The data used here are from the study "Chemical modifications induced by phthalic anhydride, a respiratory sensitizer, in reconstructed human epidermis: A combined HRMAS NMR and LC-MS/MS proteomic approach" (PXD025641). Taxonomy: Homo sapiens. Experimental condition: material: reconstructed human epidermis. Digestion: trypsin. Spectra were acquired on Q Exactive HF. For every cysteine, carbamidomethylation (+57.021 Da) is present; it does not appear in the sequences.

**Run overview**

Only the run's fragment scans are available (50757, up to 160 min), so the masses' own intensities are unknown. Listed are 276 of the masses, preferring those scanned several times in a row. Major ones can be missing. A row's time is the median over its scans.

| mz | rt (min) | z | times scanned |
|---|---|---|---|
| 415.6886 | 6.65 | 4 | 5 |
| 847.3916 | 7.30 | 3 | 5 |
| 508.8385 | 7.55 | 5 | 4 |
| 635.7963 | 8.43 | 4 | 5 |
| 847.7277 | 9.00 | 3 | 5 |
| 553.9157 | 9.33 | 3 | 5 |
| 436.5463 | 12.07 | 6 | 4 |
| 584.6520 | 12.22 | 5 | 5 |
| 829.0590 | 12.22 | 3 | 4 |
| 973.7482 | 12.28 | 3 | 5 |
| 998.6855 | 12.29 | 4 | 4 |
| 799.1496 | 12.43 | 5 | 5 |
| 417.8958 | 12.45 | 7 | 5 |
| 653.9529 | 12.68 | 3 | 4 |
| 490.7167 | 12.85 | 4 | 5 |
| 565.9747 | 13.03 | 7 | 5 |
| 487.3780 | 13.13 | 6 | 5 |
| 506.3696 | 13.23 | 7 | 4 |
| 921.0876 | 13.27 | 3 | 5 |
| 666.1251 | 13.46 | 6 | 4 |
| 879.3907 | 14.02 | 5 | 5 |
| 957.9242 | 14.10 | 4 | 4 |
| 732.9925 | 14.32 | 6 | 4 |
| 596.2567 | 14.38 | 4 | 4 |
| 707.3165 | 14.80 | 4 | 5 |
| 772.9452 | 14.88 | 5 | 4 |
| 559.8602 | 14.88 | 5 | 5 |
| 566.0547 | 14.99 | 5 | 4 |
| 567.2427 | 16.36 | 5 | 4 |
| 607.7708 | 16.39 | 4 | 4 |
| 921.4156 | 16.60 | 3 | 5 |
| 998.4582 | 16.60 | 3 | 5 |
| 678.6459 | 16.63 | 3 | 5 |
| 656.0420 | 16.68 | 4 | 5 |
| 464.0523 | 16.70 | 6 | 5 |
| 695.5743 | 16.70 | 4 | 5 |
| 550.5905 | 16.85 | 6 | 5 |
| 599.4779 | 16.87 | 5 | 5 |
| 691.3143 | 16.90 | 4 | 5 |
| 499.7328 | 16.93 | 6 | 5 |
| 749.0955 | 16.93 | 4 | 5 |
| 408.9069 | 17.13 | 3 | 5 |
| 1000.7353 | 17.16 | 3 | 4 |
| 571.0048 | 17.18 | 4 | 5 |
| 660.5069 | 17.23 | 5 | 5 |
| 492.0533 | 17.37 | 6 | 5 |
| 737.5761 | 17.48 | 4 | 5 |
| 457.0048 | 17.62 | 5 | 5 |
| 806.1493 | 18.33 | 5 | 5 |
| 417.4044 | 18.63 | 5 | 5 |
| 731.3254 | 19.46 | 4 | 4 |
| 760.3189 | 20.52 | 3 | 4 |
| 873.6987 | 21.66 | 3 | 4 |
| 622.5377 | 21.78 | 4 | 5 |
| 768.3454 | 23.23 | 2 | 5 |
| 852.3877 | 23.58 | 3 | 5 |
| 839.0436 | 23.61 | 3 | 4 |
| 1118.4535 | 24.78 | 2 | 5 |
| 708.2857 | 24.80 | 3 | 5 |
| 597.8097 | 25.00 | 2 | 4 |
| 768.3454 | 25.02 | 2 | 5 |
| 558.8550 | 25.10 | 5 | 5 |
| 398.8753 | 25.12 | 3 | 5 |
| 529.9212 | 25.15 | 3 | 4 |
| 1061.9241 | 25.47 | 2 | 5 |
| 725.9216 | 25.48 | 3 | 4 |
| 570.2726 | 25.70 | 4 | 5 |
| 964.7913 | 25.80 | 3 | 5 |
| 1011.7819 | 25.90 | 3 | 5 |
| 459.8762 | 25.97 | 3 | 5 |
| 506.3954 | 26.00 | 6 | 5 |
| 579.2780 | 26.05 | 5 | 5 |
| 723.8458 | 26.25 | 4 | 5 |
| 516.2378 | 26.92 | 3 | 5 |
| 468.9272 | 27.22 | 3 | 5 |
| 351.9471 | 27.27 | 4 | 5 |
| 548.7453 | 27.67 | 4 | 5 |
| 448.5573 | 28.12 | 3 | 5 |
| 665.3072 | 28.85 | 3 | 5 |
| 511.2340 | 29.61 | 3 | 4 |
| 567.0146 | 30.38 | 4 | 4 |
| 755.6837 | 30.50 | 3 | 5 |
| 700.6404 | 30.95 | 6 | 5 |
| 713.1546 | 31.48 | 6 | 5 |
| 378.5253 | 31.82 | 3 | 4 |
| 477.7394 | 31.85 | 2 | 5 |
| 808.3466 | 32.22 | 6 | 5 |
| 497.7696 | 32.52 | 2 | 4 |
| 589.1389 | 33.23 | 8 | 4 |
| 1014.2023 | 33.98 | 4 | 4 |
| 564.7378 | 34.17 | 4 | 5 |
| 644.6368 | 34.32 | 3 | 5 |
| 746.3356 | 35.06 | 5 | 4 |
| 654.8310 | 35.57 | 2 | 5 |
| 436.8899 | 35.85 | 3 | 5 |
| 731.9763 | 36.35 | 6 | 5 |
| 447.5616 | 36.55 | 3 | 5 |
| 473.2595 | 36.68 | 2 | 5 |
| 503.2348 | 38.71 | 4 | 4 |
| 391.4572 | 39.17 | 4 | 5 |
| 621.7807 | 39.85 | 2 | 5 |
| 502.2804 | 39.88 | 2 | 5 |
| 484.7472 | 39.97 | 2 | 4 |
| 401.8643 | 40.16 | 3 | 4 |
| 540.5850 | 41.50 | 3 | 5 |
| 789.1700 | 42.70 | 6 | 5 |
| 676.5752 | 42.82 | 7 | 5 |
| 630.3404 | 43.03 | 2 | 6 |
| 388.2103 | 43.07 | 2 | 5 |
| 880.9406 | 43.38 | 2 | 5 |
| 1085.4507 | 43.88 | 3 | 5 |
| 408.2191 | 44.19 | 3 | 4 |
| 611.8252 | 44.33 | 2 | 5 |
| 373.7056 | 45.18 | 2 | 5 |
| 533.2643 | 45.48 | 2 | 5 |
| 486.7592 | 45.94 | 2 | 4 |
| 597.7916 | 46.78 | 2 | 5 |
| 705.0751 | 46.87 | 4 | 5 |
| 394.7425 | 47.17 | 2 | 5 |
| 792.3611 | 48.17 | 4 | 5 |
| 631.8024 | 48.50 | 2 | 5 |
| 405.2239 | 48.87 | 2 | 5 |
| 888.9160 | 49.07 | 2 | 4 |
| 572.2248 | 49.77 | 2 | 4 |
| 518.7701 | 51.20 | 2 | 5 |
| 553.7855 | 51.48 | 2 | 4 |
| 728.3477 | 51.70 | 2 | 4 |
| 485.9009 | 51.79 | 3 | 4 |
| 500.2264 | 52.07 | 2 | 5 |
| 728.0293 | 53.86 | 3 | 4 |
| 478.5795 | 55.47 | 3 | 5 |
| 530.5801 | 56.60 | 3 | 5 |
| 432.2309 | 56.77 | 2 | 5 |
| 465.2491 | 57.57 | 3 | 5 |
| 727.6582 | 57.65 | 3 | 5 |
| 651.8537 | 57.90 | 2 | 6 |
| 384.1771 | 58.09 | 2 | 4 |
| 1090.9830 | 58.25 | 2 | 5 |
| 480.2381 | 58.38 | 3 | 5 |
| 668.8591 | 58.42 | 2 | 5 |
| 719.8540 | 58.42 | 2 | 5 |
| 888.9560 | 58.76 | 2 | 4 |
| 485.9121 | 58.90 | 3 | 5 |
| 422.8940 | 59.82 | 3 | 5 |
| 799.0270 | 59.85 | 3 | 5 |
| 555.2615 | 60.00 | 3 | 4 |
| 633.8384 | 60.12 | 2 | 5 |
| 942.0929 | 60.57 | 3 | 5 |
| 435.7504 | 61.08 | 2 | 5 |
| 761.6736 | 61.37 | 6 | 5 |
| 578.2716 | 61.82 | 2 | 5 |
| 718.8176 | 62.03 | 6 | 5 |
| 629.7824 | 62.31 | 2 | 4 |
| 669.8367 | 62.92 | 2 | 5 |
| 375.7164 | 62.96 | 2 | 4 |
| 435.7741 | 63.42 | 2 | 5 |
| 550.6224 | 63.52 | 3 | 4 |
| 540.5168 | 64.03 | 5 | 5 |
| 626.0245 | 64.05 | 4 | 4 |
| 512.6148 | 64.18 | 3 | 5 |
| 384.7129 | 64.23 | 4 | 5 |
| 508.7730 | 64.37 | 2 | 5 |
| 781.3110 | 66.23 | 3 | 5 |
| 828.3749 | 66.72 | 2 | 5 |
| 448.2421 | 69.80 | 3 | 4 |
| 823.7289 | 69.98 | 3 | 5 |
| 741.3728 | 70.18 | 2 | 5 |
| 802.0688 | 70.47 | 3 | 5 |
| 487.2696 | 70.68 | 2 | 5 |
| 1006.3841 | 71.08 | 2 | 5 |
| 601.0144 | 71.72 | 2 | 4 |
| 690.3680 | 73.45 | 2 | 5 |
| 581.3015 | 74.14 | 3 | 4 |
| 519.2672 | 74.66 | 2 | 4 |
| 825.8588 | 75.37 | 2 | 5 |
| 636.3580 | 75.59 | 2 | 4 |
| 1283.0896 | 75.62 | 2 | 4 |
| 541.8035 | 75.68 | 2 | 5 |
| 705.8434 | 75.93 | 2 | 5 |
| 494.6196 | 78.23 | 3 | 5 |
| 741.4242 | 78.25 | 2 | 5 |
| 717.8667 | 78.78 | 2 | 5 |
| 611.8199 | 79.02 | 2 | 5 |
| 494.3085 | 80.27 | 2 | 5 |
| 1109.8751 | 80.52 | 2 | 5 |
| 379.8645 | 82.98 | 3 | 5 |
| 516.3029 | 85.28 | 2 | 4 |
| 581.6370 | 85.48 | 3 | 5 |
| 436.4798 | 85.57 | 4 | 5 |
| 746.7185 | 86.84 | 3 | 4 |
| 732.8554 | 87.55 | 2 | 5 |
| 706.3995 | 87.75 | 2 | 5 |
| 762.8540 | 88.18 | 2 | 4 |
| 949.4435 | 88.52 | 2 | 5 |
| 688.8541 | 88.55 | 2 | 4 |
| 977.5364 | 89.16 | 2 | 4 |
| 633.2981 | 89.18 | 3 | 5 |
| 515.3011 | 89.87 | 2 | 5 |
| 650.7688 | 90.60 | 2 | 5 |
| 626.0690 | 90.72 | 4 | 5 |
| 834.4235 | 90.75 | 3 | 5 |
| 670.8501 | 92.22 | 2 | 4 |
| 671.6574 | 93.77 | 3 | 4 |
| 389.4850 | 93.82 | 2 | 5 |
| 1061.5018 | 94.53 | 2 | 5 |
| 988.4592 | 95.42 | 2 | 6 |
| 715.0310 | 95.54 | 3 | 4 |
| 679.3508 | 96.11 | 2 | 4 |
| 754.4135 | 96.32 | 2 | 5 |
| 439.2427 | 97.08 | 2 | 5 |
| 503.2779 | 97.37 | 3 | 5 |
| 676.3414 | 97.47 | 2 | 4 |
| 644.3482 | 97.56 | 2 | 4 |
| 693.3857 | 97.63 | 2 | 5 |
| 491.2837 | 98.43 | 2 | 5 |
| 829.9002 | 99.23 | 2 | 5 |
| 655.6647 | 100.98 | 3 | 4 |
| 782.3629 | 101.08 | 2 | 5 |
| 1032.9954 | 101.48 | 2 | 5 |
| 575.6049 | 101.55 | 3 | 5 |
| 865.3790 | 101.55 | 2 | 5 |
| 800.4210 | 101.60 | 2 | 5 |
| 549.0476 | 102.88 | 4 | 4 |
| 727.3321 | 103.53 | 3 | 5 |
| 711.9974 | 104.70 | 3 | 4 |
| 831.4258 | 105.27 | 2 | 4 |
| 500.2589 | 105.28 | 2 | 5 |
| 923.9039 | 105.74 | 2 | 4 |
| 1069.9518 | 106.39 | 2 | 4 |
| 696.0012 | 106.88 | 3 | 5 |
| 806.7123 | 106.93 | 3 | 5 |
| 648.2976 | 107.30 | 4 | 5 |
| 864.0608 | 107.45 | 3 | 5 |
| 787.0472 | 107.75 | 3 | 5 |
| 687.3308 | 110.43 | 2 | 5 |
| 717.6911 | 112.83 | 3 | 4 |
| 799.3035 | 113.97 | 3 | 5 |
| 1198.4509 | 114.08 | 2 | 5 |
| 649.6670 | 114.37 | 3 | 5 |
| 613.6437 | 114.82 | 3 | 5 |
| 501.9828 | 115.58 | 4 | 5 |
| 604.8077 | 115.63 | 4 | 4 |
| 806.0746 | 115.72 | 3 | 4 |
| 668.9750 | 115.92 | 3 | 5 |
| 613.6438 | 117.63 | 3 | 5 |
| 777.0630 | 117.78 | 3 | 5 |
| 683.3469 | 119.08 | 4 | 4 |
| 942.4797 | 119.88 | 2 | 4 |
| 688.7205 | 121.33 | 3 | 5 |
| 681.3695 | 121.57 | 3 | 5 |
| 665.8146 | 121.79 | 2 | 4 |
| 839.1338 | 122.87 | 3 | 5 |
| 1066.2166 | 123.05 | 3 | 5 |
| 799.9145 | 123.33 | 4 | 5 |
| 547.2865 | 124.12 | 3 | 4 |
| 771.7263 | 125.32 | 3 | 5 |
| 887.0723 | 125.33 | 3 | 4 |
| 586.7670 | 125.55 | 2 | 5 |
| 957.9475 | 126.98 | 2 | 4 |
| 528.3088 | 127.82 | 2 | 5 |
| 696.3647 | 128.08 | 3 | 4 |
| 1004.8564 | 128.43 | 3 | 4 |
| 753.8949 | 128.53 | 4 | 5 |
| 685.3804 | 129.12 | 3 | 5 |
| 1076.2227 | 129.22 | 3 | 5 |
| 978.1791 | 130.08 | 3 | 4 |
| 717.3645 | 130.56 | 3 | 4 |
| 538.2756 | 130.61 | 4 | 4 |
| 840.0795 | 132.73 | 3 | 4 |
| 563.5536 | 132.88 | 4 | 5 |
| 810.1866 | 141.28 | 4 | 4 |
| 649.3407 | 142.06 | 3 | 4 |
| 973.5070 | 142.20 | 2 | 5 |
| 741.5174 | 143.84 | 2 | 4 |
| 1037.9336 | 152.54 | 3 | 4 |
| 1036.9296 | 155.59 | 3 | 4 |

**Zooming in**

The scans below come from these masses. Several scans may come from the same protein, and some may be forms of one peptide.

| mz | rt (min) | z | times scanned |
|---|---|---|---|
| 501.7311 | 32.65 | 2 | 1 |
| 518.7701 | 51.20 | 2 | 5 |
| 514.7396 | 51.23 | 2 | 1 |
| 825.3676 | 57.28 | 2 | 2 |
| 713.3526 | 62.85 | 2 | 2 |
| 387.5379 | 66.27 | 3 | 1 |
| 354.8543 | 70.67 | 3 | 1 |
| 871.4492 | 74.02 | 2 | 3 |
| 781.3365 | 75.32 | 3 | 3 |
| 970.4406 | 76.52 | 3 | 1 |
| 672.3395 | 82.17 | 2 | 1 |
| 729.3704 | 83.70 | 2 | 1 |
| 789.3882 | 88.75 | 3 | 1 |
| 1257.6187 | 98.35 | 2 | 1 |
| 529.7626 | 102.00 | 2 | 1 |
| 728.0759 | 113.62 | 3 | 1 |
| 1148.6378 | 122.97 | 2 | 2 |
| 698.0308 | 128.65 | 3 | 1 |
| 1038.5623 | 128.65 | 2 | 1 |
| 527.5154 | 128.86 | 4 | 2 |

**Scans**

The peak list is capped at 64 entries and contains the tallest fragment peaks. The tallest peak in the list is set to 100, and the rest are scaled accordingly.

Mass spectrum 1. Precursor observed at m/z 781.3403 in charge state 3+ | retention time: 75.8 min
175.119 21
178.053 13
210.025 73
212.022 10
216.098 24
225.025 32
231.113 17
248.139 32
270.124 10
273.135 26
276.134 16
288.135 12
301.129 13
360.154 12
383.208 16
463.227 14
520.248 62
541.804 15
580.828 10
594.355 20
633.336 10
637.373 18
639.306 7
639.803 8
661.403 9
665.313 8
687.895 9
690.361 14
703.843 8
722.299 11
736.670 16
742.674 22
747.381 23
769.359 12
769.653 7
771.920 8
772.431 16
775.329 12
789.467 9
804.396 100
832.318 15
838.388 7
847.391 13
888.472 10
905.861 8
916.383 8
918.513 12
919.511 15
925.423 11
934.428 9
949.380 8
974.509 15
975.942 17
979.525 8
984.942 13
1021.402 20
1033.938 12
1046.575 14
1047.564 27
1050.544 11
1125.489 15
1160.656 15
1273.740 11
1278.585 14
Labelled peaks: 804.396 [y10+] | 520.248 [y6+] | 248.139 [a2+] | 747.381 [y9+] | 175.119 [y1+] | 276.134 [b2+] | 974.509 [y12+] | 1278.585 [y15+] | 690.361 [y8+] | 463.227 [y5+] | 984.942 [y22-H3PO4++] | 847.391 [y19-H3PO4++] | 769.359 [y17++] | 1033.938 [y22++] | 360.154 [b3-NH3+] | 775.329 [p-H2O+++] | 633.336 [y7+] | 934.428 [y21-H3PO4++] | 703.843 [y16++] | 639.803 [y15++]
Best candidate: QFTSSS(ph)SMKGSCGIGGGIGGGSSR
Confidence in the match: 50%
Competing matches: QFTSSSS(ph)MKGSCGIGGGIGGGSSR, 25%; QFTSS(ph)SSMKGSCGIGGGIGGGSSR, 10%

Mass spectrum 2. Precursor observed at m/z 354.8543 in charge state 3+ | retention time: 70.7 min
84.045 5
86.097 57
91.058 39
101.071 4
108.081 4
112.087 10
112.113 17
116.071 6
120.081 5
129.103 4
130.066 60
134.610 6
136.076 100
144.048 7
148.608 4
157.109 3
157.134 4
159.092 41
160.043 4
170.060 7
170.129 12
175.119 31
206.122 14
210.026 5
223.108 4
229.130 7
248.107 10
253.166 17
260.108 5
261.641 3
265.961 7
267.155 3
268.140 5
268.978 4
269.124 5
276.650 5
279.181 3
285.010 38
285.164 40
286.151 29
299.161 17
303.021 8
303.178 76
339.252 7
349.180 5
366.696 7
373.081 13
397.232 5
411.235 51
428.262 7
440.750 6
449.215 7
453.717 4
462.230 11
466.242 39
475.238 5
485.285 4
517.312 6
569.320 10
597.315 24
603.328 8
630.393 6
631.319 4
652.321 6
Labelled peaks: 136.076 [imm(Y)] | 303.178 [y2+] | 86.097 [imm(L/I)] | 411.235 [b3+] | 159.092 [imm(W)] | 466.242 [y3+] | 175.119 [y1+] | 286.151 [y2-NH3+] | 597.315 [b4+] | 112.113 [a1+] | 299.161 [b4++] | 206.122 [b3++] | 462.230 [y6++] | 569.320 [a4+] | 112.087 [imm(R-NH3)] | 449.215 [y3-NH3+] | 652.321 [y4+] | 349.180 [p-NH3+++] | 84.045 [imm(Q-NH3)] | 101.071 [imm(Q)] | 453.717 [y6-NH3++] | 148.608 [b2++] | 279.181 [b2-NH3+] | 157.109 [y1-H2O+]
Best candidate: (+26)-IRDWYQR
Confidence in the match: 85%

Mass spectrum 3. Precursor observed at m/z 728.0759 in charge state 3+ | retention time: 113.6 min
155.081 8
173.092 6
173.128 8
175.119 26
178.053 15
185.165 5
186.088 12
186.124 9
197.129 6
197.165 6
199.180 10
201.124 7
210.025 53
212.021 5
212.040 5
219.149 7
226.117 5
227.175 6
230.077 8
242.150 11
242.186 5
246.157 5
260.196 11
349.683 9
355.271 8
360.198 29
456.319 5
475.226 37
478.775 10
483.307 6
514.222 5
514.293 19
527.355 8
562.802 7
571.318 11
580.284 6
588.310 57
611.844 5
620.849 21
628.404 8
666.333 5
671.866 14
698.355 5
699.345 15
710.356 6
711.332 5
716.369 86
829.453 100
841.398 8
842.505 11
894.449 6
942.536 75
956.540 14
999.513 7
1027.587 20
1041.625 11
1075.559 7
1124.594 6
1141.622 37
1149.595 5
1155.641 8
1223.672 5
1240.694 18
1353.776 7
Labelled peaks: 829.453 [y7+] | 716.369 [y6+] | 942.536 [y8+] | 588.310 [y5+] | 475.226 [y4+] | 1141.622 [b11+] | 360.198 [y3+] | 175.119 [y1+] | 620.849 [b12++] | 1027.587 [b10+] | 514.293 [b10++] | 1240.694 [b12+] | 699.345 [y6-NH3+] | 956.540 [b9+] | 186.088 [int NA] | 842.505 [b8+] | 242.150 [int LQ] | 571.318 [b11++] | 199.180 [int IL-CO] | 478.775 [b9++] | 349.683 [y6-H2O++] | 1155.641 [y10+] | 155.081 [int TA-H2O] | 628.404 [b6+] | 355.271 [b3+] | 173.128 [int TV-CO] | 527.355 [b5+] | 230.077 [int DN] | 1353.776 [b13+] | 562.802 [b11-NH3++] | 201.124 [int TV] | 227.175 [int IL] | 1124.594 [b11-NH3+] | 173.092 [int TA] | 1223.672 [b12-NH3+] | 242.186 [b2+] | 246.157 [y2+] | 456.319 [b4+] | 611.844 [b12-H2O++] | 698.355 [y6-H2O+]
Best candidate: KILTATVDNANVLLQIDNAR
Confidence in the match: 99%

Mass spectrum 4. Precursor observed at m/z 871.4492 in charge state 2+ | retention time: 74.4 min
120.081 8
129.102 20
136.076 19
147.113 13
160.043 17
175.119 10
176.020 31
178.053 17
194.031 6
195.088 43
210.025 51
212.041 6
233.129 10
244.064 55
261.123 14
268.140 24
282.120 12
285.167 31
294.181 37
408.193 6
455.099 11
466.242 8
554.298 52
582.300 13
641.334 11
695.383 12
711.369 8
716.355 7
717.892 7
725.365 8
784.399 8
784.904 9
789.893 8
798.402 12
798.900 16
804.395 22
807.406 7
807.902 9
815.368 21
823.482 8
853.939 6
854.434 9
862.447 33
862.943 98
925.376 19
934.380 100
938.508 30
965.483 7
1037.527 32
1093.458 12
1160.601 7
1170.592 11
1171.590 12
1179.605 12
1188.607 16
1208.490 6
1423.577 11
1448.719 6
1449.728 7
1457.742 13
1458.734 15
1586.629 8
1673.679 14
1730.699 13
Labelled peaks: 862.943 [p-NH3++] | 554.298 [y4+] | 294.181 [y2+] | 862.447 [p-H2O++] | 285.167 [b2+] | 938.508 [b8+] | 268.140 [b2-NH3+] | 804.395 [y6+] | 129.102 [y1-H2O+] | 136.076 [imm(Y)] | 798.900 [y13-NH3++] | 1188.607 [b10+] | 1458.734 [y12+ iso1] | 261.123 [int PY] | 147.113 [y1+] | 1457.742 [y12+] | 582.300 [b5+] | 798.402 [b13++] | 1171.590 [b10-NH3+] | 695.383 [b6+] | 1170.592 [b10-H2O+] | 641.334 [y5+] | 233.129 [int PY-CO] | 789.893 [b13-NH3++] | 823.482 [b7+] | 120.081 [imm(F)] | 1160.601 [y9+] | 1449.728 [b12+ iso1] | 716.355 [b12-NH3++] | 1448.719 [b12+] | 408.193 [int PYF]
Best candidate: QRPAEIKDYSPYFK
Confidence in the match: 99%

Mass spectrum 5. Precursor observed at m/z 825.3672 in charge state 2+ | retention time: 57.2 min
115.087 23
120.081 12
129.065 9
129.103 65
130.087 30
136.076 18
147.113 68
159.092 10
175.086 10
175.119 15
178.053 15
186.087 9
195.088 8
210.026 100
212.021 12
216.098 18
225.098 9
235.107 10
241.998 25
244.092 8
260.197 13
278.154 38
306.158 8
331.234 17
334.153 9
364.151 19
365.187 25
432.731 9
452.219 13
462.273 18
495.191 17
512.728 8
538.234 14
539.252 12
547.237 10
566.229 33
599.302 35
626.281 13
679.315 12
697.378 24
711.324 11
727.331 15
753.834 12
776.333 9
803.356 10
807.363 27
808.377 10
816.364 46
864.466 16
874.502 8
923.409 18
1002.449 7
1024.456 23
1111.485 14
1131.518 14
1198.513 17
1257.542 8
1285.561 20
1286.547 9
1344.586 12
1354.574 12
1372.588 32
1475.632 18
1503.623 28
Labelled peaks: 147.113 [y1+] | 129.103 [y1-H2O+] | 816.364 [p-H2O++] | 278.154 [y2+] | 1372.588 [b12+] | 130.087 [y1-NH3+] | 1503.623 [b13+] | 365.187 [y3+] | 1024.456 [b8+] | 1285.561 [b11+] | 1475.632 [a13+] | 923.409 [b7+] | 1198.513 [b10+] | 727.331 [y7+] | 1111.485 [b9+] | 626.281 [y6+] | 452.219 [y4+] | 1354.574 [b12-H2O+] | 539.252 [y5+] | 120.081 [imm(F)] | 1344.586 [a12+] | 753.834 [y13++] | 547.237 [b9-H2O++] | 776.333 [b6+] | 512.728 [b8++] | 1002.449 [y9+]
Best candidate: (ac)-TTCSRQFTSSSSMK
Confidence in the match: 99%

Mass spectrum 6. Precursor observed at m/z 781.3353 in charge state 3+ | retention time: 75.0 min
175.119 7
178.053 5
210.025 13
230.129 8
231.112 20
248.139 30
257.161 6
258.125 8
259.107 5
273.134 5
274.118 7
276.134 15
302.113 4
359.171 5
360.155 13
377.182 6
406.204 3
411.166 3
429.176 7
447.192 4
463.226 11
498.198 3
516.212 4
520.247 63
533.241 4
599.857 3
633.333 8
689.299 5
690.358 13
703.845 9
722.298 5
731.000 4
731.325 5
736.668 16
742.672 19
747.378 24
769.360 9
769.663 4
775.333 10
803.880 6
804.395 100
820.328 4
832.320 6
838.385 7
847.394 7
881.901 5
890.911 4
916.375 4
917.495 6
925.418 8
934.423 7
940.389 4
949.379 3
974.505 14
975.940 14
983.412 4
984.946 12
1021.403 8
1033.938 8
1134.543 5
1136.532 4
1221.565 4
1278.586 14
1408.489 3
Labelled peaks: 804.395 [y10+] | 520.247 [y6+] | 248.139 [a2+] | 747.378 [y9+] | 276.134 [b2+] | 1278.586 [y15+] | 974.505 [y12+] | 360.155 [b3-NH3+] | 690.358 [y8+] | 984.946 [y22-H3PO4++] | 463.226 [y5+] | 775.333 [p-H2O+++] | 769.360 [y17++] | 703.845 [y16++] | 633.333 [y7+] | 258.125 [b2-H2O+] | 1033.938 [y22++] | 847.394 [y19-H3PO4++] | 934.423 [y21-H3PO4++] | 175.119 [y1+] | 377.182 [b3+] | 803.880 [y18-H3PO4++] | 259.107 [b2-NH3+] | 1134.543 [y13+] | 359.171 [b3-H2O+] | 983.412 [y21++] | 940.389 [b19++] | 447.192 [b4-NH3+] | 890.911 [y20-H3PO4++] | 533.241 [b5-H2O+] | 1221.565 [y14+] | 406.204 [y4+] | 1408.489 [b13-NH3+]
Best candidate: QFTSSSS(ph)MKGSCGIGGGIGGGSSR
Confidence in the match: 80%
Competing matches: QFTSSS(ph)SMKGSCGIGGGIGGGSSR, 15%

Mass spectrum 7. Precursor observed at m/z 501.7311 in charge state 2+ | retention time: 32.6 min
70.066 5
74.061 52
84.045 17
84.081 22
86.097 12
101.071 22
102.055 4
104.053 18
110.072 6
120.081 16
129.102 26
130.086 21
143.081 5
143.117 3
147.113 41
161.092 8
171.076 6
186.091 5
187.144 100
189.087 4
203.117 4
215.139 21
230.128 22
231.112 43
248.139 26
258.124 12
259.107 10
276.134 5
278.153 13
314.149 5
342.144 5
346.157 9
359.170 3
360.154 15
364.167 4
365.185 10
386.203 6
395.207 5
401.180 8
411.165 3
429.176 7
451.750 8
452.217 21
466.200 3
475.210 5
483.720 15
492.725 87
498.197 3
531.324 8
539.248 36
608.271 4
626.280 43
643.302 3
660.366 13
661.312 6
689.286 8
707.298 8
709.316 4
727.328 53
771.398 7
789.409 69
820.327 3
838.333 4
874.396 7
Compared with scan 5, the neutral mass is about 647.27 Da lighter. The peaks in common include scan 5's y1+, y2+, y3+, y4+, y5+, y6+ and y7+. Moved by the same mass: scan 5's b7+ to 276.134 (b2+ here).
Labelled peaks: 492.725 [p-H2O++] | 727.328 [y7+] | 74.061 [imm(T)] | 626.280 [y6+] | 147.113 [y1+] | 539.248 [y5+] | 248.139 [a2+] | 129.102 [y1-H2O+] | 101.071 [a1+] | 84.081 [imm(K-NH3)] | 452.217 [y4+] | 130.086 [y1-NH3+] | 104.053 [imm(M)] | 84.045 [imm(Q-NH3)] | 120.081 [imm(F)] | 360.154 [b3-NH3+] | 278.153 [y2+] | 258.124 [b2-H2O+] | 365.185 [y3+] | 259.107 [b2-NH3+] | 161.092 [int TS-CO] | 707.298 [b7-H2O+] | 874.396 [y8+] | 171.076 [int TS-H2O] | 276.134 [b2+] | 364.167 [y7++] | 608.271 [y6-H2O+] | 189.087 [int TS] | 709.316 [y7-H2O+] | 838.333 [b8-H2O+] | 359.170 [b3-H2O+]
Best candidate: QFTSSSSMK
Confidence in the match: 99%

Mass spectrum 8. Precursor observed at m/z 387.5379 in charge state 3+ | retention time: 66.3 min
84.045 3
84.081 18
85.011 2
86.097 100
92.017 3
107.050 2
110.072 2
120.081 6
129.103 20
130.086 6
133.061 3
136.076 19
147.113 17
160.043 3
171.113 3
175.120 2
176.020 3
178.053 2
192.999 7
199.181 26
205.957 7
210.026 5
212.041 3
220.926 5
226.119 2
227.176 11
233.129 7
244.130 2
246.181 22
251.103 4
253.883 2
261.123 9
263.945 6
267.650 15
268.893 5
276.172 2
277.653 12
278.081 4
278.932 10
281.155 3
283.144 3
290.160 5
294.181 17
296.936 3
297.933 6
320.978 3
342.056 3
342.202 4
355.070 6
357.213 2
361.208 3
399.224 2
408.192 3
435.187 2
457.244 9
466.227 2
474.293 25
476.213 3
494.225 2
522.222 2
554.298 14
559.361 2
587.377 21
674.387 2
Against scan 4, this peptide measures about 581.29 Da lighter. The peaks in common include that scan's y1+, y2+ and y4+. Moved by the same mass: scan 4's b8+ to 357.213 (b3+ here).
Labelled peaks: 86.097 [imm(L/I)] | 129.103 [y1-H2O+] | 136.076 [imm(Y)] | 84.081 [imm(K-NH3)] | 147.113 [y1+] | 294.181 [y2+] | 554.298 [y4+] | 277.653 [y4++] | 457.244 [y3+] | 120.081 [imm(F)] | 130.086 [y1-NH3+] | 408.192 [int PYF] | 276.172 [y2-H2O+] | 494.225 [int KDYS] | 357.213 [b3+]
Best candidate: IKDYSPYFK
Confidence in the match: 99%

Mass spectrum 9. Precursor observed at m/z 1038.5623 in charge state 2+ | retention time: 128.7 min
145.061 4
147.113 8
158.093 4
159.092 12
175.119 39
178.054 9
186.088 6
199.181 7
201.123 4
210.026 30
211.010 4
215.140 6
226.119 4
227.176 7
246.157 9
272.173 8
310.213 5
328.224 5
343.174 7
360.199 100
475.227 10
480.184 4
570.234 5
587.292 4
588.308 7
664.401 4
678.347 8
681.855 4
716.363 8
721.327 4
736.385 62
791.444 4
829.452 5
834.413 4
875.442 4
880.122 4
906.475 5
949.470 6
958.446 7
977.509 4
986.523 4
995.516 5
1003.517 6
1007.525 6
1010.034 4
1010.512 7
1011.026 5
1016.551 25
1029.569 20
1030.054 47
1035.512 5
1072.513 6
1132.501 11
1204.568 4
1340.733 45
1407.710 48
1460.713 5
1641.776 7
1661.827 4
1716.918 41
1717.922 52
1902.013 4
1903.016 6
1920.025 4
Relative to scan 3, the neutral mass is about 106.10 Da lighter. The peaks in common include scan 3's y1+, y2+, y3+, y4+, y5+, y6+ and y7+. Shifted by that mass: scan 3's b11+ to 1035.512 (b10+ here).
Labelled peaks: 360.199 [y3+] | 736.385 [b7+] | 1717.922 [b16+ iso1] | 1030.054 [p-NH3++] | 1340.733 [y12+] | 1716.918 [b16+] | 175.119 [y1+] | 475.227 [y4+] | 246.157 [y2+] | 716.363 [y6+] | 199.181 [a2+] | 343.174 [y3-NH3+] | 588.308 [y5+] | 227.176 [b2+] | 186.088 [int NA] | 215.140 [int LT] | 1903.016 [b18+ iso1] | 328.224 [b3+] | 1460.713 [y13-NH3+] | 1035.512 [b10+] | 310.213 [b3-H2O+] | 829.452 [y7+] | 1902.013 [b18+] | 158.093 [y1-NH3+] | 201.123 [int TV]
Best candidate: ILTATVDNANVLLQIDNAR, carrying a sodium ion in place of a proton (+21.982 Da) at an undetermined site
Confidence in the match: 90%

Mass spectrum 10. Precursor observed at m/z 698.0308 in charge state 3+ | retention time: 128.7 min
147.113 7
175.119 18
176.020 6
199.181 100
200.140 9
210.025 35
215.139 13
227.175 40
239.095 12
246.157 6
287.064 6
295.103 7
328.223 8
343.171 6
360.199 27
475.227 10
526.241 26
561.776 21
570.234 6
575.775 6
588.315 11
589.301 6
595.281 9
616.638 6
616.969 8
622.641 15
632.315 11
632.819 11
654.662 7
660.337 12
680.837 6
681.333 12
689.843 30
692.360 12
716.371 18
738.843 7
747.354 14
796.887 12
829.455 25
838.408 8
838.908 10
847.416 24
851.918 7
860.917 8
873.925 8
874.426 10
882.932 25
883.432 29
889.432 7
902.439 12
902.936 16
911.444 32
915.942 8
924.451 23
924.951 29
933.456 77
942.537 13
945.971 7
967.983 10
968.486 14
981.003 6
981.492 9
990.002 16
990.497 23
Labelled peaks: none
Best candidate: none found

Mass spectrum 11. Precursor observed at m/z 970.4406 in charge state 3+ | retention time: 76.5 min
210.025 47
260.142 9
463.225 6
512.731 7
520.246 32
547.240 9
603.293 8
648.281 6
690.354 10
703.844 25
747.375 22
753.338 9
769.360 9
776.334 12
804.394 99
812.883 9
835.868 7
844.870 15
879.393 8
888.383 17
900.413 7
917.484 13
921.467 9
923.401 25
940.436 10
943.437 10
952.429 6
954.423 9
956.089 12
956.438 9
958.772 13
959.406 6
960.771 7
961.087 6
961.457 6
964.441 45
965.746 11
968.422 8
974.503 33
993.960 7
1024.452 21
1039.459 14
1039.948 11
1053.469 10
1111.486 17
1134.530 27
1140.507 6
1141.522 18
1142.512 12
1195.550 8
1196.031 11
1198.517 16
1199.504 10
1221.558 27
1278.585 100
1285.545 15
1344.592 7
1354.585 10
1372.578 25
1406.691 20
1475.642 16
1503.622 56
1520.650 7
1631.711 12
Compared with scan 5, this peptide measures about 1259.58 Da heavier. Recurring here: that scan's b7+, b8+, b8++, b9+, b10+, b11+, b12+ and b13+. Moved by the same mass: scan 5's y1+ to 1406.691 (y16+ here).
Labelled peaks: 1278.585 [y15+] | 804.394 [y10+] | 1503.622 [b13+] | 964.441 [p-H2O+++] | 974.503 [y12+] | 520.246 [y6+] | 1221.558 [y14+] | 1134.530 [y13+] | 923.401 [b7+] | 703.844 [y16++] | 1372.578 [b12+] | 747.375 [y9+] | 1024.452 [b8+] | 1406.691 [y16+] | 1111.486 [b9+] | 888.383 [b16++] | 1198.517 [b10+] | 1285.545 [b11+] | 844.870 [b15++] | 917.484 [y11+] | 776.334 [b6+] | 1631.711 [b14+] | 943.437 [y21++] | 690.354 [y8+] | 1354.585 [b12-H2O+] | 1053.469 [b19++] | 260.142 [int MK] | 547.240 [b9-H2O++] | 812.883 [y18++] | 769.360 [y17++] | 1195.550 [b23++] | 879.393 [b16-H2O++] | 835.868 [b15-H2O++] | 993.960 [y22++] | 512.731 [b8++] | 1344.592 [a12+] | 648.281 [b5+] | 959.406 [b17-H2O++] | 463.225 [y5+]
Best candidate: (ac)-TTCSRQFTSSSSMKGSCGIGGGIGGGSSR
Confidence in the match: 99%

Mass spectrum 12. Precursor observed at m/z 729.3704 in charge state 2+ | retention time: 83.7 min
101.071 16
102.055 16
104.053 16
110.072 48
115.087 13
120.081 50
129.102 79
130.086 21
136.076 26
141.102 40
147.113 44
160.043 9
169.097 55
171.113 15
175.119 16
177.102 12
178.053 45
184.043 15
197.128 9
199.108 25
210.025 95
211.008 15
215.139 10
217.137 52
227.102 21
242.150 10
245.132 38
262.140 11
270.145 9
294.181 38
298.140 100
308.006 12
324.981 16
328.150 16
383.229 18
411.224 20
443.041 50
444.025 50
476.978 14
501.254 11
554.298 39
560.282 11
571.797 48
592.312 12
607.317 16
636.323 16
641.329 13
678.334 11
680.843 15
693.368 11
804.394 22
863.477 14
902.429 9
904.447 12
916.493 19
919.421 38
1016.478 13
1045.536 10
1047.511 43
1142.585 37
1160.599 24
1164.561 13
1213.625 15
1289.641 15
Compared with scan 4, this peptide measures about 284.16 Da lighter. The peaks in common include that scan's y1+, y2+, y4+, y5+, y6+ and y9+. Shifted by that mass: that scan's b5+ to 298.140 (b3+ here), b6+ to 411.224 (b4+ here), b10+ to 904.447 (b8+ here), b12+ to 1164.561 (b10+ here).
Labelled peaks: 298.140 [b3+] | 129.102 [y1-H2O+] | 169.097 [b2+] | 120.081 [imm(F)] | 571.797 [y9-H2O++] | 147.113 [y1+] | 1047.511 [y8+] | 141.102 [a2+] | 554.298 [y4+] | 919.421 [y7+] | 294.181 [y2+] | 1142.585 [y9-H2O+] | 136.076 [imm(Y)] | 1160.599 [y9+] | 804.394 [y6+] | 130.086 [y1-NH3+] | 411.224 [b4+] | 383.229 [a4+] | 102.055 [imm(E)] | 680.843 [y11++] | 1289.641 [y10+] | 641.329 [y5+] | 1164.561 [b10+] | 904.447 [b8+] | 501.254 [b9++] | 270.145 [a3+]
Best candidate: PAEIKDYSPYFK
Confidence in the match: 99%

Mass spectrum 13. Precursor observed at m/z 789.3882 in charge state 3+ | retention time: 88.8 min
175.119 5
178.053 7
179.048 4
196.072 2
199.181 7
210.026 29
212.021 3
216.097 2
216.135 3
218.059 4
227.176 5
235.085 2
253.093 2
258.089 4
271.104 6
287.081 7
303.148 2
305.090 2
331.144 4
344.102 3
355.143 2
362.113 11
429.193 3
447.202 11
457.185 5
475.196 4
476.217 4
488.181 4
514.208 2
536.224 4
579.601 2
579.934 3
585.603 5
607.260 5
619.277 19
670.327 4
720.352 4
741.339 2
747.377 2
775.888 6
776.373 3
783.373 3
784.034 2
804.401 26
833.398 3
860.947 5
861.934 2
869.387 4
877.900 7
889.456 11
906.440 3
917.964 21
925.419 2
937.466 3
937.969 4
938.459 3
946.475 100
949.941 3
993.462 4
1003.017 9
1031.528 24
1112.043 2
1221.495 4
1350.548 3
Labelled peaks: 946.475 [y21++] | 804.401 [y17++] | 1031.528 [y23++] | 917.964 [y20++] | 447.202 [a5+] | 362.113 [b4+] | 889.456 [y19++] | 1003.017 [y22++] | 287.081 [b3-H2O+] | 775.888 [y16++] | 607.260 [y6+] | 175.119 [y1+] | 457.185 [b5-H2O+] | 860.947 [y18++] | 536.224 [y5+] | 720.352 [y7+] | 331.144 [int CGI] | 475.196 [b5+] | 218.059 [int CG] | 937.969 [y21-NH3++] | 906.440 [y9+] | 783.373 [p-H2O+++] | 344.102 [b4-H2O+] | 937.466 [y21-H2O++] | 741.339 [b9-H2O+] | 514.208 [b6-H2O+] | 305.090 [b3+] | 747.377 [y15++]
Best candidate: GSCGIGGGIGGGSSRISSVLAGGSCR
Confidence in the match: 90%

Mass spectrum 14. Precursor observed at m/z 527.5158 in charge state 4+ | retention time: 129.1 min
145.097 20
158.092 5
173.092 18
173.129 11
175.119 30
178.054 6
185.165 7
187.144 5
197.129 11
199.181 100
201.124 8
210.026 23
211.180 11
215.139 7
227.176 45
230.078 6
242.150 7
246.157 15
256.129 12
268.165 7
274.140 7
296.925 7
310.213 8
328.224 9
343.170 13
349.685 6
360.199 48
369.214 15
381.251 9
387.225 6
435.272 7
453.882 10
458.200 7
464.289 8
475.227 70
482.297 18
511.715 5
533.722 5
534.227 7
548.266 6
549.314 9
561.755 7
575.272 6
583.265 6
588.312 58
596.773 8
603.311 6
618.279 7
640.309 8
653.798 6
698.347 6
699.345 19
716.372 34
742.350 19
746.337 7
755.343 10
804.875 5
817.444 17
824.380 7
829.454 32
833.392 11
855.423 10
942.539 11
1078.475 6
Compared with scan 9, this peptide measures about 30.92 Da heavier. The peaks in common include scan 9's b3+, y1+, y2+, y3+, y4+, y5+, y6+ and y7+.
Labelled peaks: 199.181 [a2+] | 475.227 [y4+] | 588.312 [y5+] | 360.199 [y3+] | 227.176 [b2+] | 716.372 [y6+] | 829.454 [y7+] | 175.119 [y1+] | 145.097 [int TA-CO] | 699.345 [y6-NH3+] | 482.297 [b5-H2O+] | 173.092 [int TA] | 246.157 [y2+] | 343.170 [y3-NH3+] | 256.129 [int TAT-H2O] | 942.539 [y8+] | 173.129 [int TV-CO] | 197.129 [int LT-H2O] | 381.251 [b4-H2O+] | 328.224 [b3+] | 310.213 [b3-H2O+] | 201.124 [int TV] | 215.139 [int LT] | 242.150 [int LQ] | 274.140 [int TAT] | 458.200 [y4-NH3+] | 349.685 [y6-H2O++] | 230.078 [int DN] | 387.225 [int LTAT] | 158.092 [y1-NH3+] | 187.144 [int LT-CO]
Best candidate: ILTATVDNANVLLQIDNAR, carrying an iron(III) ion in place of three protons (+52.911 Da) at an undetermined site
Confidence in the match: 90%

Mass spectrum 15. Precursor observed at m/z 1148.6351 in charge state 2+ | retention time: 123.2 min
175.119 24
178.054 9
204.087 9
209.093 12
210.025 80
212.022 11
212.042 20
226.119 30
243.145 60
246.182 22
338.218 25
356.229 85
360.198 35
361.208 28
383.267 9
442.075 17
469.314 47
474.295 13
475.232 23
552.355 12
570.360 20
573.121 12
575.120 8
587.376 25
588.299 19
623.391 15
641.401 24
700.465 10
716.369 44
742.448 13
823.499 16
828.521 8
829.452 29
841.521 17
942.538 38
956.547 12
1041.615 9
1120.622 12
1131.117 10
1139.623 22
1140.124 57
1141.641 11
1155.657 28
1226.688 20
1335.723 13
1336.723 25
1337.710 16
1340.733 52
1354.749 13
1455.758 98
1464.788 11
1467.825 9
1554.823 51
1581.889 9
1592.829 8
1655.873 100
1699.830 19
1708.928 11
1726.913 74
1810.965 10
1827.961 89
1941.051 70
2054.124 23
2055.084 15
Compared with scan 3, the neutral mass is about 114.05 Da heavier. Shared peaks include scan 3's y1+, y3+, y4+, y6+, y7+, y8+ and y10+. Moved by the same mass: scan 3's b2+ to 356.229 (b3+ here), b3+ to 469.314 (b4+ here), b4+ to 570.360 (b5+ here), b5+ to 641.401 (b6+ here), b6+ to 742.448 (b7+ here).
Labelled peaks: 1655.873 [y15+] | 1455.758 [y13+] | 1827.961 [y17+] | 356.229 [b3+] | 1726.913 [y16+] | 1941.051 [y18+] | 243.145 [b2+] | 1140.124 [p-NH3++] | 1340.733 [y12+] | 1554.823 [y14+] | 469.314 [b4+] | 716.369 [y6+] | 942.538 [y8+] | 360.198 [y3+] | 226.119 [b2-NH3+] | 829.452 [y7+] | 1155.657 [y10+] | 338.218 [b3-H2O+] | 1336.723 [b13-H2O+] | 175.119 [y1+] | 641.401 [b6+] | 475.232 [y4+] | 2054.124 [y19+] | 1139.623 [p-H2O++] | 1226.688 [y11+] | 570.360 [b5+] | 841.521 [b8+] | 1337.710 [b13-NH3+] | 823.499 [b8-H2O+] | 623.391 [b6-H2O+] | 1354.749 [b13+] | 742.448 [b7+] | 552.355 [b5-H2O+] | 956.547 [b9+] | 1467.825 [b14+] | 1041.615 [y9+]
Best candidate: NKILTATVDNANVLLQIDNAR
Confidence in the match: 99%

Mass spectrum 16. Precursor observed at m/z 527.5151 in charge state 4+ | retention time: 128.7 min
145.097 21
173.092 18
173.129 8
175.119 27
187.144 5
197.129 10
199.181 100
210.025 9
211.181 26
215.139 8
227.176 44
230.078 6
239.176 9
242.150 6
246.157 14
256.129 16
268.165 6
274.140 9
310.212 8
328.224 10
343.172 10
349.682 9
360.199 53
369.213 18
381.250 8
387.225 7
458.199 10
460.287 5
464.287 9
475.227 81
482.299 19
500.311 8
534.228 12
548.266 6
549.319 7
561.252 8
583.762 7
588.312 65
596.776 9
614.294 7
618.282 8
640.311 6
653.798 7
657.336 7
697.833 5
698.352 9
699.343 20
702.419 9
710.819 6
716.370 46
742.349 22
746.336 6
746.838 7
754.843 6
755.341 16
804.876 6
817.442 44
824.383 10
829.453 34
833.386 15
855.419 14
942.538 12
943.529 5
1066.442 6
Same precursor as scan 14 and at about the same time. The peaks in common include scan 14's y1+, y2+, y3+, y4+, y5+, y6+, y7+ and y8+.
Labelled peaks: 199.181 [a2+] | 475.227 [y4+] | 588.312 [y5+] | 360.199 [y3+] | 716.370 [y6+] | 227.176 [b2+] | 829.453 [y7+] | 175.119 [y1+] | 145.097 [int TA-CO] | 699.343 [y6-NH3+] | 482.299 [b5-H2O+] | 173.092 [int TA] | 256.129 [int TAT-H2O] | 246.157 [y2+] | 942.538 [y8+] | 328.224 [b3+] | 343.172 [y3-NH3+] | 197.129 [int LT-H2O] | 458.199 [y4-NH3+] | 349.682 [y6-H2O++] | 274.140 [int TAT] | 381.250 [b4-H2O+] | 310.212 [b3-H2O+] | 500.311 [b5+] | 215.139 [int LT] | 387.225 [int LTAT] | 754.843 [y13++] | 230.078 [int DN] | 242.150 [int LQ] | 1066.442 [b10+] | 187.144 [int LT-CO]
Best candidate: ILTATVDNANVLLQIDNAR with an iron(III) ion in place of three protons (+52.911 Da); the site is not settled
Confidence in the match: 90%

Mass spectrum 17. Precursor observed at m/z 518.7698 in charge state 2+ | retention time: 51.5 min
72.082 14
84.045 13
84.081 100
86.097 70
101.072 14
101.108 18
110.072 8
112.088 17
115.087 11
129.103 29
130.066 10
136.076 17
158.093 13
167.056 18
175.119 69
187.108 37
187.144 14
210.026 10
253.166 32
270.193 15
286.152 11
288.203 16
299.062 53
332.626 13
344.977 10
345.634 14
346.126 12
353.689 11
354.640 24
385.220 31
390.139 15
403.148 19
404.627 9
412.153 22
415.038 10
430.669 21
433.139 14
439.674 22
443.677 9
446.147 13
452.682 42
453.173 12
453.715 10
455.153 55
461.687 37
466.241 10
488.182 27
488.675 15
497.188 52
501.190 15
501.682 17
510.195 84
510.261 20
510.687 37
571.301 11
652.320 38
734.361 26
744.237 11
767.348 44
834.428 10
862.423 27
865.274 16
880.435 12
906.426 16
Compared with scan 2, the neutral mass is about 26.02 Da lighter. The peaks in common include scan 2's y1+, y3+ and y4+. Shifted by that mass, divided by the ion's charge: scan 2's b3+ to 385.220, b4+ to 571.301, b4++ to 286.152.
Labelled peaks: 86.097 [imm(L/I)] | 175.119 [y1+] | 767.348 [y5+] | 652.320 [y4+] | 253.166 [b2-NH3+] | 385.220 [b3+] | 862.423 [b6+] | 734.361 [b5+] | 510.261 [p-NH3++] | 112.088 [imm(R-NH3)] | 136.076 [imm(Y)] | 906.426 [y6-NH3+] | 270.193 [b2+] | 101.072 [imm(Q)] | 158.093 [y1-NH3+] | 84.045 [imm(Q-NH3)] | 571.301 [b4+] | 286.152 [b4++] | 834.428 [a6+] | 453.715 [y6-NH3++] | 466.241 [y3+]
Best candidate: IRDWYQR
Confidence in the match: 99%

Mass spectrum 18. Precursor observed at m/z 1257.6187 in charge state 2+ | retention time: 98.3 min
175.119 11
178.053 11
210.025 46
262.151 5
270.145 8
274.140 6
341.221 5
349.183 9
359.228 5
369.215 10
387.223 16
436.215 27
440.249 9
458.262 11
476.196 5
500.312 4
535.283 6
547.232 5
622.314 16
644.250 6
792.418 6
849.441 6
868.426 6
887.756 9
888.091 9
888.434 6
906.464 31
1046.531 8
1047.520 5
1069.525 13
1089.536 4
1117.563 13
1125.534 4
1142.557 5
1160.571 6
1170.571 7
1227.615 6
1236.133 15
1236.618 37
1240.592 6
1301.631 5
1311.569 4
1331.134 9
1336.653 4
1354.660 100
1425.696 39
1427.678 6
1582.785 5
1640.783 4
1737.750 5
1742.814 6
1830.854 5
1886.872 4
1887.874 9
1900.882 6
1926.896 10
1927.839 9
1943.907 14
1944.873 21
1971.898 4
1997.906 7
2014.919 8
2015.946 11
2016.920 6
Labelled peaks: 1354.660 [y14+] | 1425.696 [y15+] | 906.464 [y10+] | 436.215 [y4+] | 622.314 [y6+] | 387.223 [b4+] | 1069.525 [y11+] | 175.119 [y1+] | 369.215 [b4-H2O+] | 349.183 [y3+] | 1887.874 [y19+ iso1] | 2014.919 [y21+] | 270.145 [b3-H2O+] | 1170.571 [y12+] | 1997.906 [y21-NH3+] | 274.140 [int SSV] | 849.441 [y9+] | 1240.592 [b13-NH3+] | 1160.571 [b12+] | 1742.814 [y17+] | 535.283 [y5+] | 792.418 [y8+] | 359.228 [a4+] | 341.221 [int VLAG] | 1582.785 [y16+] | 262.151 [y2+] | 1142.557 [b12-H2O+] | 476.196 [int SCR(cit)A] | 1336.653 [y14-H2O+] | 500.312 [b5+] | 1886.872 [y19+] | 1089.536 [b11+]
Best candidate: ISSVLAGGSCR(cit)APSTYGGGLSVSSSR
Confidence in the match: 90%

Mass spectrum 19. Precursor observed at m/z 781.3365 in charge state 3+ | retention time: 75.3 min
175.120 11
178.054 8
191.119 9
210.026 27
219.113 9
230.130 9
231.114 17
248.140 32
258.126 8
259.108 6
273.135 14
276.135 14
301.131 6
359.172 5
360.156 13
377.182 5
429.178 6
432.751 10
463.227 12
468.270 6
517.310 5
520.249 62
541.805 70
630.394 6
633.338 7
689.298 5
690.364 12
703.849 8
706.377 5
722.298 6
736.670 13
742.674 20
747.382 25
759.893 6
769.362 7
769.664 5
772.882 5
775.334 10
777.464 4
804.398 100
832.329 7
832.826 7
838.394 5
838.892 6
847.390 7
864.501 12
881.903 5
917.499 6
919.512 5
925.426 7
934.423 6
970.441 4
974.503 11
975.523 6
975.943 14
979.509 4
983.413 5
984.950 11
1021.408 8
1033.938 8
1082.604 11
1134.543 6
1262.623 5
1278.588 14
Relative to scan 11, this peptide measures about 567.31 Da lighter. Recurring here: scan 11's y6+, y9+, y10+, y12+, y13+, y15+, y16++ and y17++.
Labelled peaks: 804.398 [y10+] | 520.249 [y6+] | 248.140 [a2+] | 747.382 [y9+] | 276.135 [b2+] | 1278.588 [y15+] | 360.156 [b3-NH3+] | 463.227 [y5+] | 974.503 [y12+] | 984.950 [y22-H3PO4++] | 175.120 [y1+] | 775.334 [p-H2O+++] | 258.126 [b2-H2O+] | 703.849 [y16++] | 1033.938 [y22++] | 633.338 [y7+] | 847.390 [y19-H3PO4++] | 769.362 [y17++] | 934.423 [y21-H3PO4++] | 1134.543 [y13+] | 259.108 [b2-NH3+] | 377.182 [b3+] | 359.172 [b3-H2O+] | 983.413 [y21++]
Best candidate: QFTSSS(ph)SMKGSCGIGGGIGGGSSR
Confidence in the match: 60%
Competing matches: QFTSSSS(ph)MKGSCGIGGGIGGGSSR, 30%; QFTSS(ph)SSMKGSCGIGGGIGGGSSR, 5%

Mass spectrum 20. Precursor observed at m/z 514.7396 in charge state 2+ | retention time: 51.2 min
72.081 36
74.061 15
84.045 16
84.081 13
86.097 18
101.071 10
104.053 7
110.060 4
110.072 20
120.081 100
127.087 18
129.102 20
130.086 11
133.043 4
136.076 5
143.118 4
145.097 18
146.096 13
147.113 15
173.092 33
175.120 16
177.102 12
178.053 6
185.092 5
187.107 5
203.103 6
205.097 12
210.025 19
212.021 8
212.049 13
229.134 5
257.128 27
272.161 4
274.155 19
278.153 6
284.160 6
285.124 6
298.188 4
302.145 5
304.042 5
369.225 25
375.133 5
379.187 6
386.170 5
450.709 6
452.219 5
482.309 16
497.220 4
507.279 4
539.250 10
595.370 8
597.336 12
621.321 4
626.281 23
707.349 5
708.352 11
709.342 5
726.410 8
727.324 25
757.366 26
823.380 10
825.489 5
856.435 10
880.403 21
Compared with scan 7, the neutral mass is about 26.02 Da heavier. Recurring here: scan 7's y1+, y2+, y4+, y5+, y6+ and y7+.
Labelled peaks: 120.081 [imm(F)] | 727.324 [y7+] | 626.281 [y6+] | 129.102 [y1-H2O+] | 274.155 [a2+] | 127.087 [a1+] | 84.045 [imm(Q-NH3)] | 74.061 [imm(T)] | 147.113 [y1+] | 84.081 [imm(K-NH3)] | 130.086 [y1-NH3+] | 539.250 [y5+] | 101.071 [imm(Q)] | 104.053 [imm(M)] | 285.124 [b2-NH3+] | 278.153 [y2+] | 452.219 [y4+] | 386.170 [b3-NH3+]
Best candidate: (+26)-QFTSSSSMK
Confidence in the match: 75%

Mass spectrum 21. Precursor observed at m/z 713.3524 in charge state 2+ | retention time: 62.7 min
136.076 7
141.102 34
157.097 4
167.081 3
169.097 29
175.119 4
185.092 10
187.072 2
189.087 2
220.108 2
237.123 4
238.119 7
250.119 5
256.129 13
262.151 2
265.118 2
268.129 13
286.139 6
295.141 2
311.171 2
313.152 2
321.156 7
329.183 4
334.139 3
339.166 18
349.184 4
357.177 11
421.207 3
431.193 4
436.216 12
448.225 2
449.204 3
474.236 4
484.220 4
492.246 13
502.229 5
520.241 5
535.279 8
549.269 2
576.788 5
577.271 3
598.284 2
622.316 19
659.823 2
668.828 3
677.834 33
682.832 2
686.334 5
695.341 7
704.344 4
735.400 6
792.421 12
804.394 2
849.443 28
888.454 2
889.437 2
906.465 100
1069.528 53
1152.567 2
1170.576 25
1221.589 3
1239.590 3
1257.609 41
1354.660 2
Relative to scan 18, the neutral mass is about 1088.53 Da lighter. The peaks in common include scan 18's y5+, y6+, y8+, y9+, y10+, y11+, y12+ and y14+.
Labelled peaks: 906.465 [y10+] | 1069.528 [y11+] | 1257.609 [y13+] | 141.102 [a2+] | 677.834 [y14++] | 169.097 [b2+] | 849.443 [y9+] | 1170.576 [y12+] | 622.316 [y6+] | 339.166 [b4-H2O+] | 492.246 [a5+] | 268.129 [int PST-H2O] | 256.129 [b3+] | 792.421 [y8+] | 436.216 [y4+] | 357.177 [b4+] | 185.092 [int PS] | 535.279 [y5+] | 136.076 [imm(Y)] | 238.119 [b3-H2O+] | 286.139 [int PST] | 735.400 [y7+] | 502.229 [b5-H2O+] | 576.788 [y12-H2O++] | 520.241 [b5+] | 157.097 [int PS-CO] | 237.123 [int TY-CO] | 175.119 [y1+] | 329.183 [a4+] | 349.184 [y3+] | 704.344 [p-H2O++] | 668.828 [y14-H2O++] | 167.081 [int PS-H2O] | 1239.590 [y13-H2O+] | 449.204 [int PSTY] | 1152.567 [y12-H2O+] | 265.118 [int TY] | 888.454 [y10-H2O+] | 189.087 [int ST] | 262.151 [y2+] | 1354.660 [y14+] | 889.437 [y10-NH3+] | 804.394 [b9+]
Best candidate: APSTYGGGLSVSSSR
Confidence in the match: 99%

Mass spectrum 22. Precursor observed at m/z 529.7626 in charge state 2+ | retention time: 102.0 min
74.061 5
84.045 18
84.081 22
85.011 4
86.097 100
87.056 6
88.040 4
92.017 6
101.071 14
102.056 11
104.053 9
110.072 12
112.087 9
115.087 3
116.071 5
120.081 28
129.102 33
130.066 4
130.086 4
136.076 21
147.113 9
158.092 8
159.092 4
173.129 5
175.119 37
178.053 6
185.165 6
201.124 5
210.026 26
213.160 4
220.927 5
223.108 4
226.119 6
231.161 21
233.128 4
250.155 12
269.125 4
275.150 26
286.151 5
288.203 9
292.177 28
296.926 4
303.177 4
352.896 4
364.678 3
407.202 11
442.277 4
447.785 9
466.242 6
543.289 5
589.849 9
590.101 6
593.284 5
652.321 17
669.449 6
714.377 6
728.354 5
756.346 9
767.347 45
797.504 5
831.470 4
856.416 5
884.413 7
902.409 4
Labelled peaks: none
Best candidate: none found

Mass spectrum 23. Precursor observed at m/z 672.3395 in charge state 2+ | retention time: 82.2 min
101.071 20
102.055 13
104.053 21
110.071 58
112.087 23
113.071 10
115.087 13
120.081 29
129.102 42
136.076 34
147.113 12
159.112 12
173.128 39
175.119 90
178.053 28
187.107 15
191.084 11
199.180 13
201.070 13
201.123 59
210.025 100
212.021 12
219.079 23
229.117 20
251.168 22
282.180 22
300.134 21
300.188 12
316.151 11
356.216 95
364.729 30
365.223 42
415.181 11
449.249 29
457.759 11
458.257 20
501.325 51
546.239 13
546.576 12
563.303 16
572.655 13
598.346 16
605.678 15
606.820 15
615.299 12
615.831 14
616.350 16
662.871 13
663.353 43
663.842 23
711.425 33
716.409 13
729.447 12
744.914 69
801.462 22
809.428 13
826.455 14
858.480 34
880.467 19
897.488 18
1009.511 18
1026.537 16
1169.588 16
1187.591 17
Labelled peaks: none
Best candidate: no peptide assigned

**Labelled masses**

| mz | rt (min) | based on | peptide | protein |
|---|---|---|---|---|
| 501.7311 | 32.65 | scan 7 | QFTSSSSMK | KRT14 (or a close relative) |
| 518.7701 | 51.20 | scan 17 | IRDWYQR | KRT14 (or a close relative) |
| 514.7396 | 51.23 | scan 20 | (+26)-QFTSSSSMK (uncertain) | KRT14 (or a close relative), if the peptide is right |
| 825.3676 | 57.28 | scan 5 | (ac)-TTCSRQFTSSSSMK | KRT14 (or a close relative) |
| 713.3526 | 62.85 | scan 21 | APSTYGGGLSVSSSR | KRT14 (or a close relative) |
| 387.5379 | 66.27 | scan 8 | IKDYSPYFK | KRT14 (or a close relative) |
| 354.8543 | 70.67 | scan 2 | (+26)-IRDWYQR | KRT14 (or a close relative) |
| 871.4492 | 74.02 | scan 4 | QRPAEIKDYSPYFK | KRT14 (or a close relative) |
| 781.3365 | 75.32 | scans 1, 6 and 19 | QFTSSSS(ph)MKGSCGIGGGIGGGSSR (site uncertain) | KRT14 (or a close relative) |
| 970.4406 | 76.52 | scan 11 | (ac)-TTCSRQFTSSSSMKGSCGIGGGIGGGSSR | KRT14 (or a close relative) |
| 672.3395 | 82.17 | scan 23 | unlabelled | - |
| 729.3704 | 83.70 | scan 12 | PAEIKDYSPYFK | KRT14 (or a close relative) |
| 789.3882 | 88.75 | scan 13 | GSCGIGGGIGGGSSRISSVLAGGSCR | KRT14 (or a close relative) |
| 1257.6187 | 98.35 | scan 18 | ISSVLAGGSCR(cit)APSTYGGGLSVSSSR | KRT14 (or a close relative) |
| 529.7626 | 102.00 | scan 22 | unlabelled | - |
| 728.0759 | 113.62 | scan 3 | KILTATVDNANVLLQIDNAR | KRT14 (or a close relative) |
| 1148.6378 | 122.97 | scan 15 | NKILTATVDNANVLLQIDNAR | KRT14 (or a close relative) |
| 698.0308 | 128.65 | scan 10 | unlabelled | - |
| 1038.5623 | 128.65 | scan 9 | ILTATVDNANVLLQIDNAR, carrying a sodium ion in place of a proton (+21.982 Da) at an undetermined site | KRT14 (or a close relative) |
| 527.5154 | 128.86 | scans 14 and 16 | ILTATVDNANVLLQIDNAR with an iron(III) ion in place of three protons (+52.911 Da) (unlocalised) | KRT14 (or a close relative) |

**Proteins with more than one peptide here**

- Scans 1, 2, 3, 4, 5, 6, 7, 8, 9, 11, 12, 13, 14, 15, 16, 17, 18, 19 and 21: 14 peptides of Keratin, type I cytoskeletal 14 (KRT14, P02533). These scans cover residues 2-56, 147-167 and 174-194 of its 472 residues. 7 of the peptides could also come from a close relative. Scan 20 may belong here too.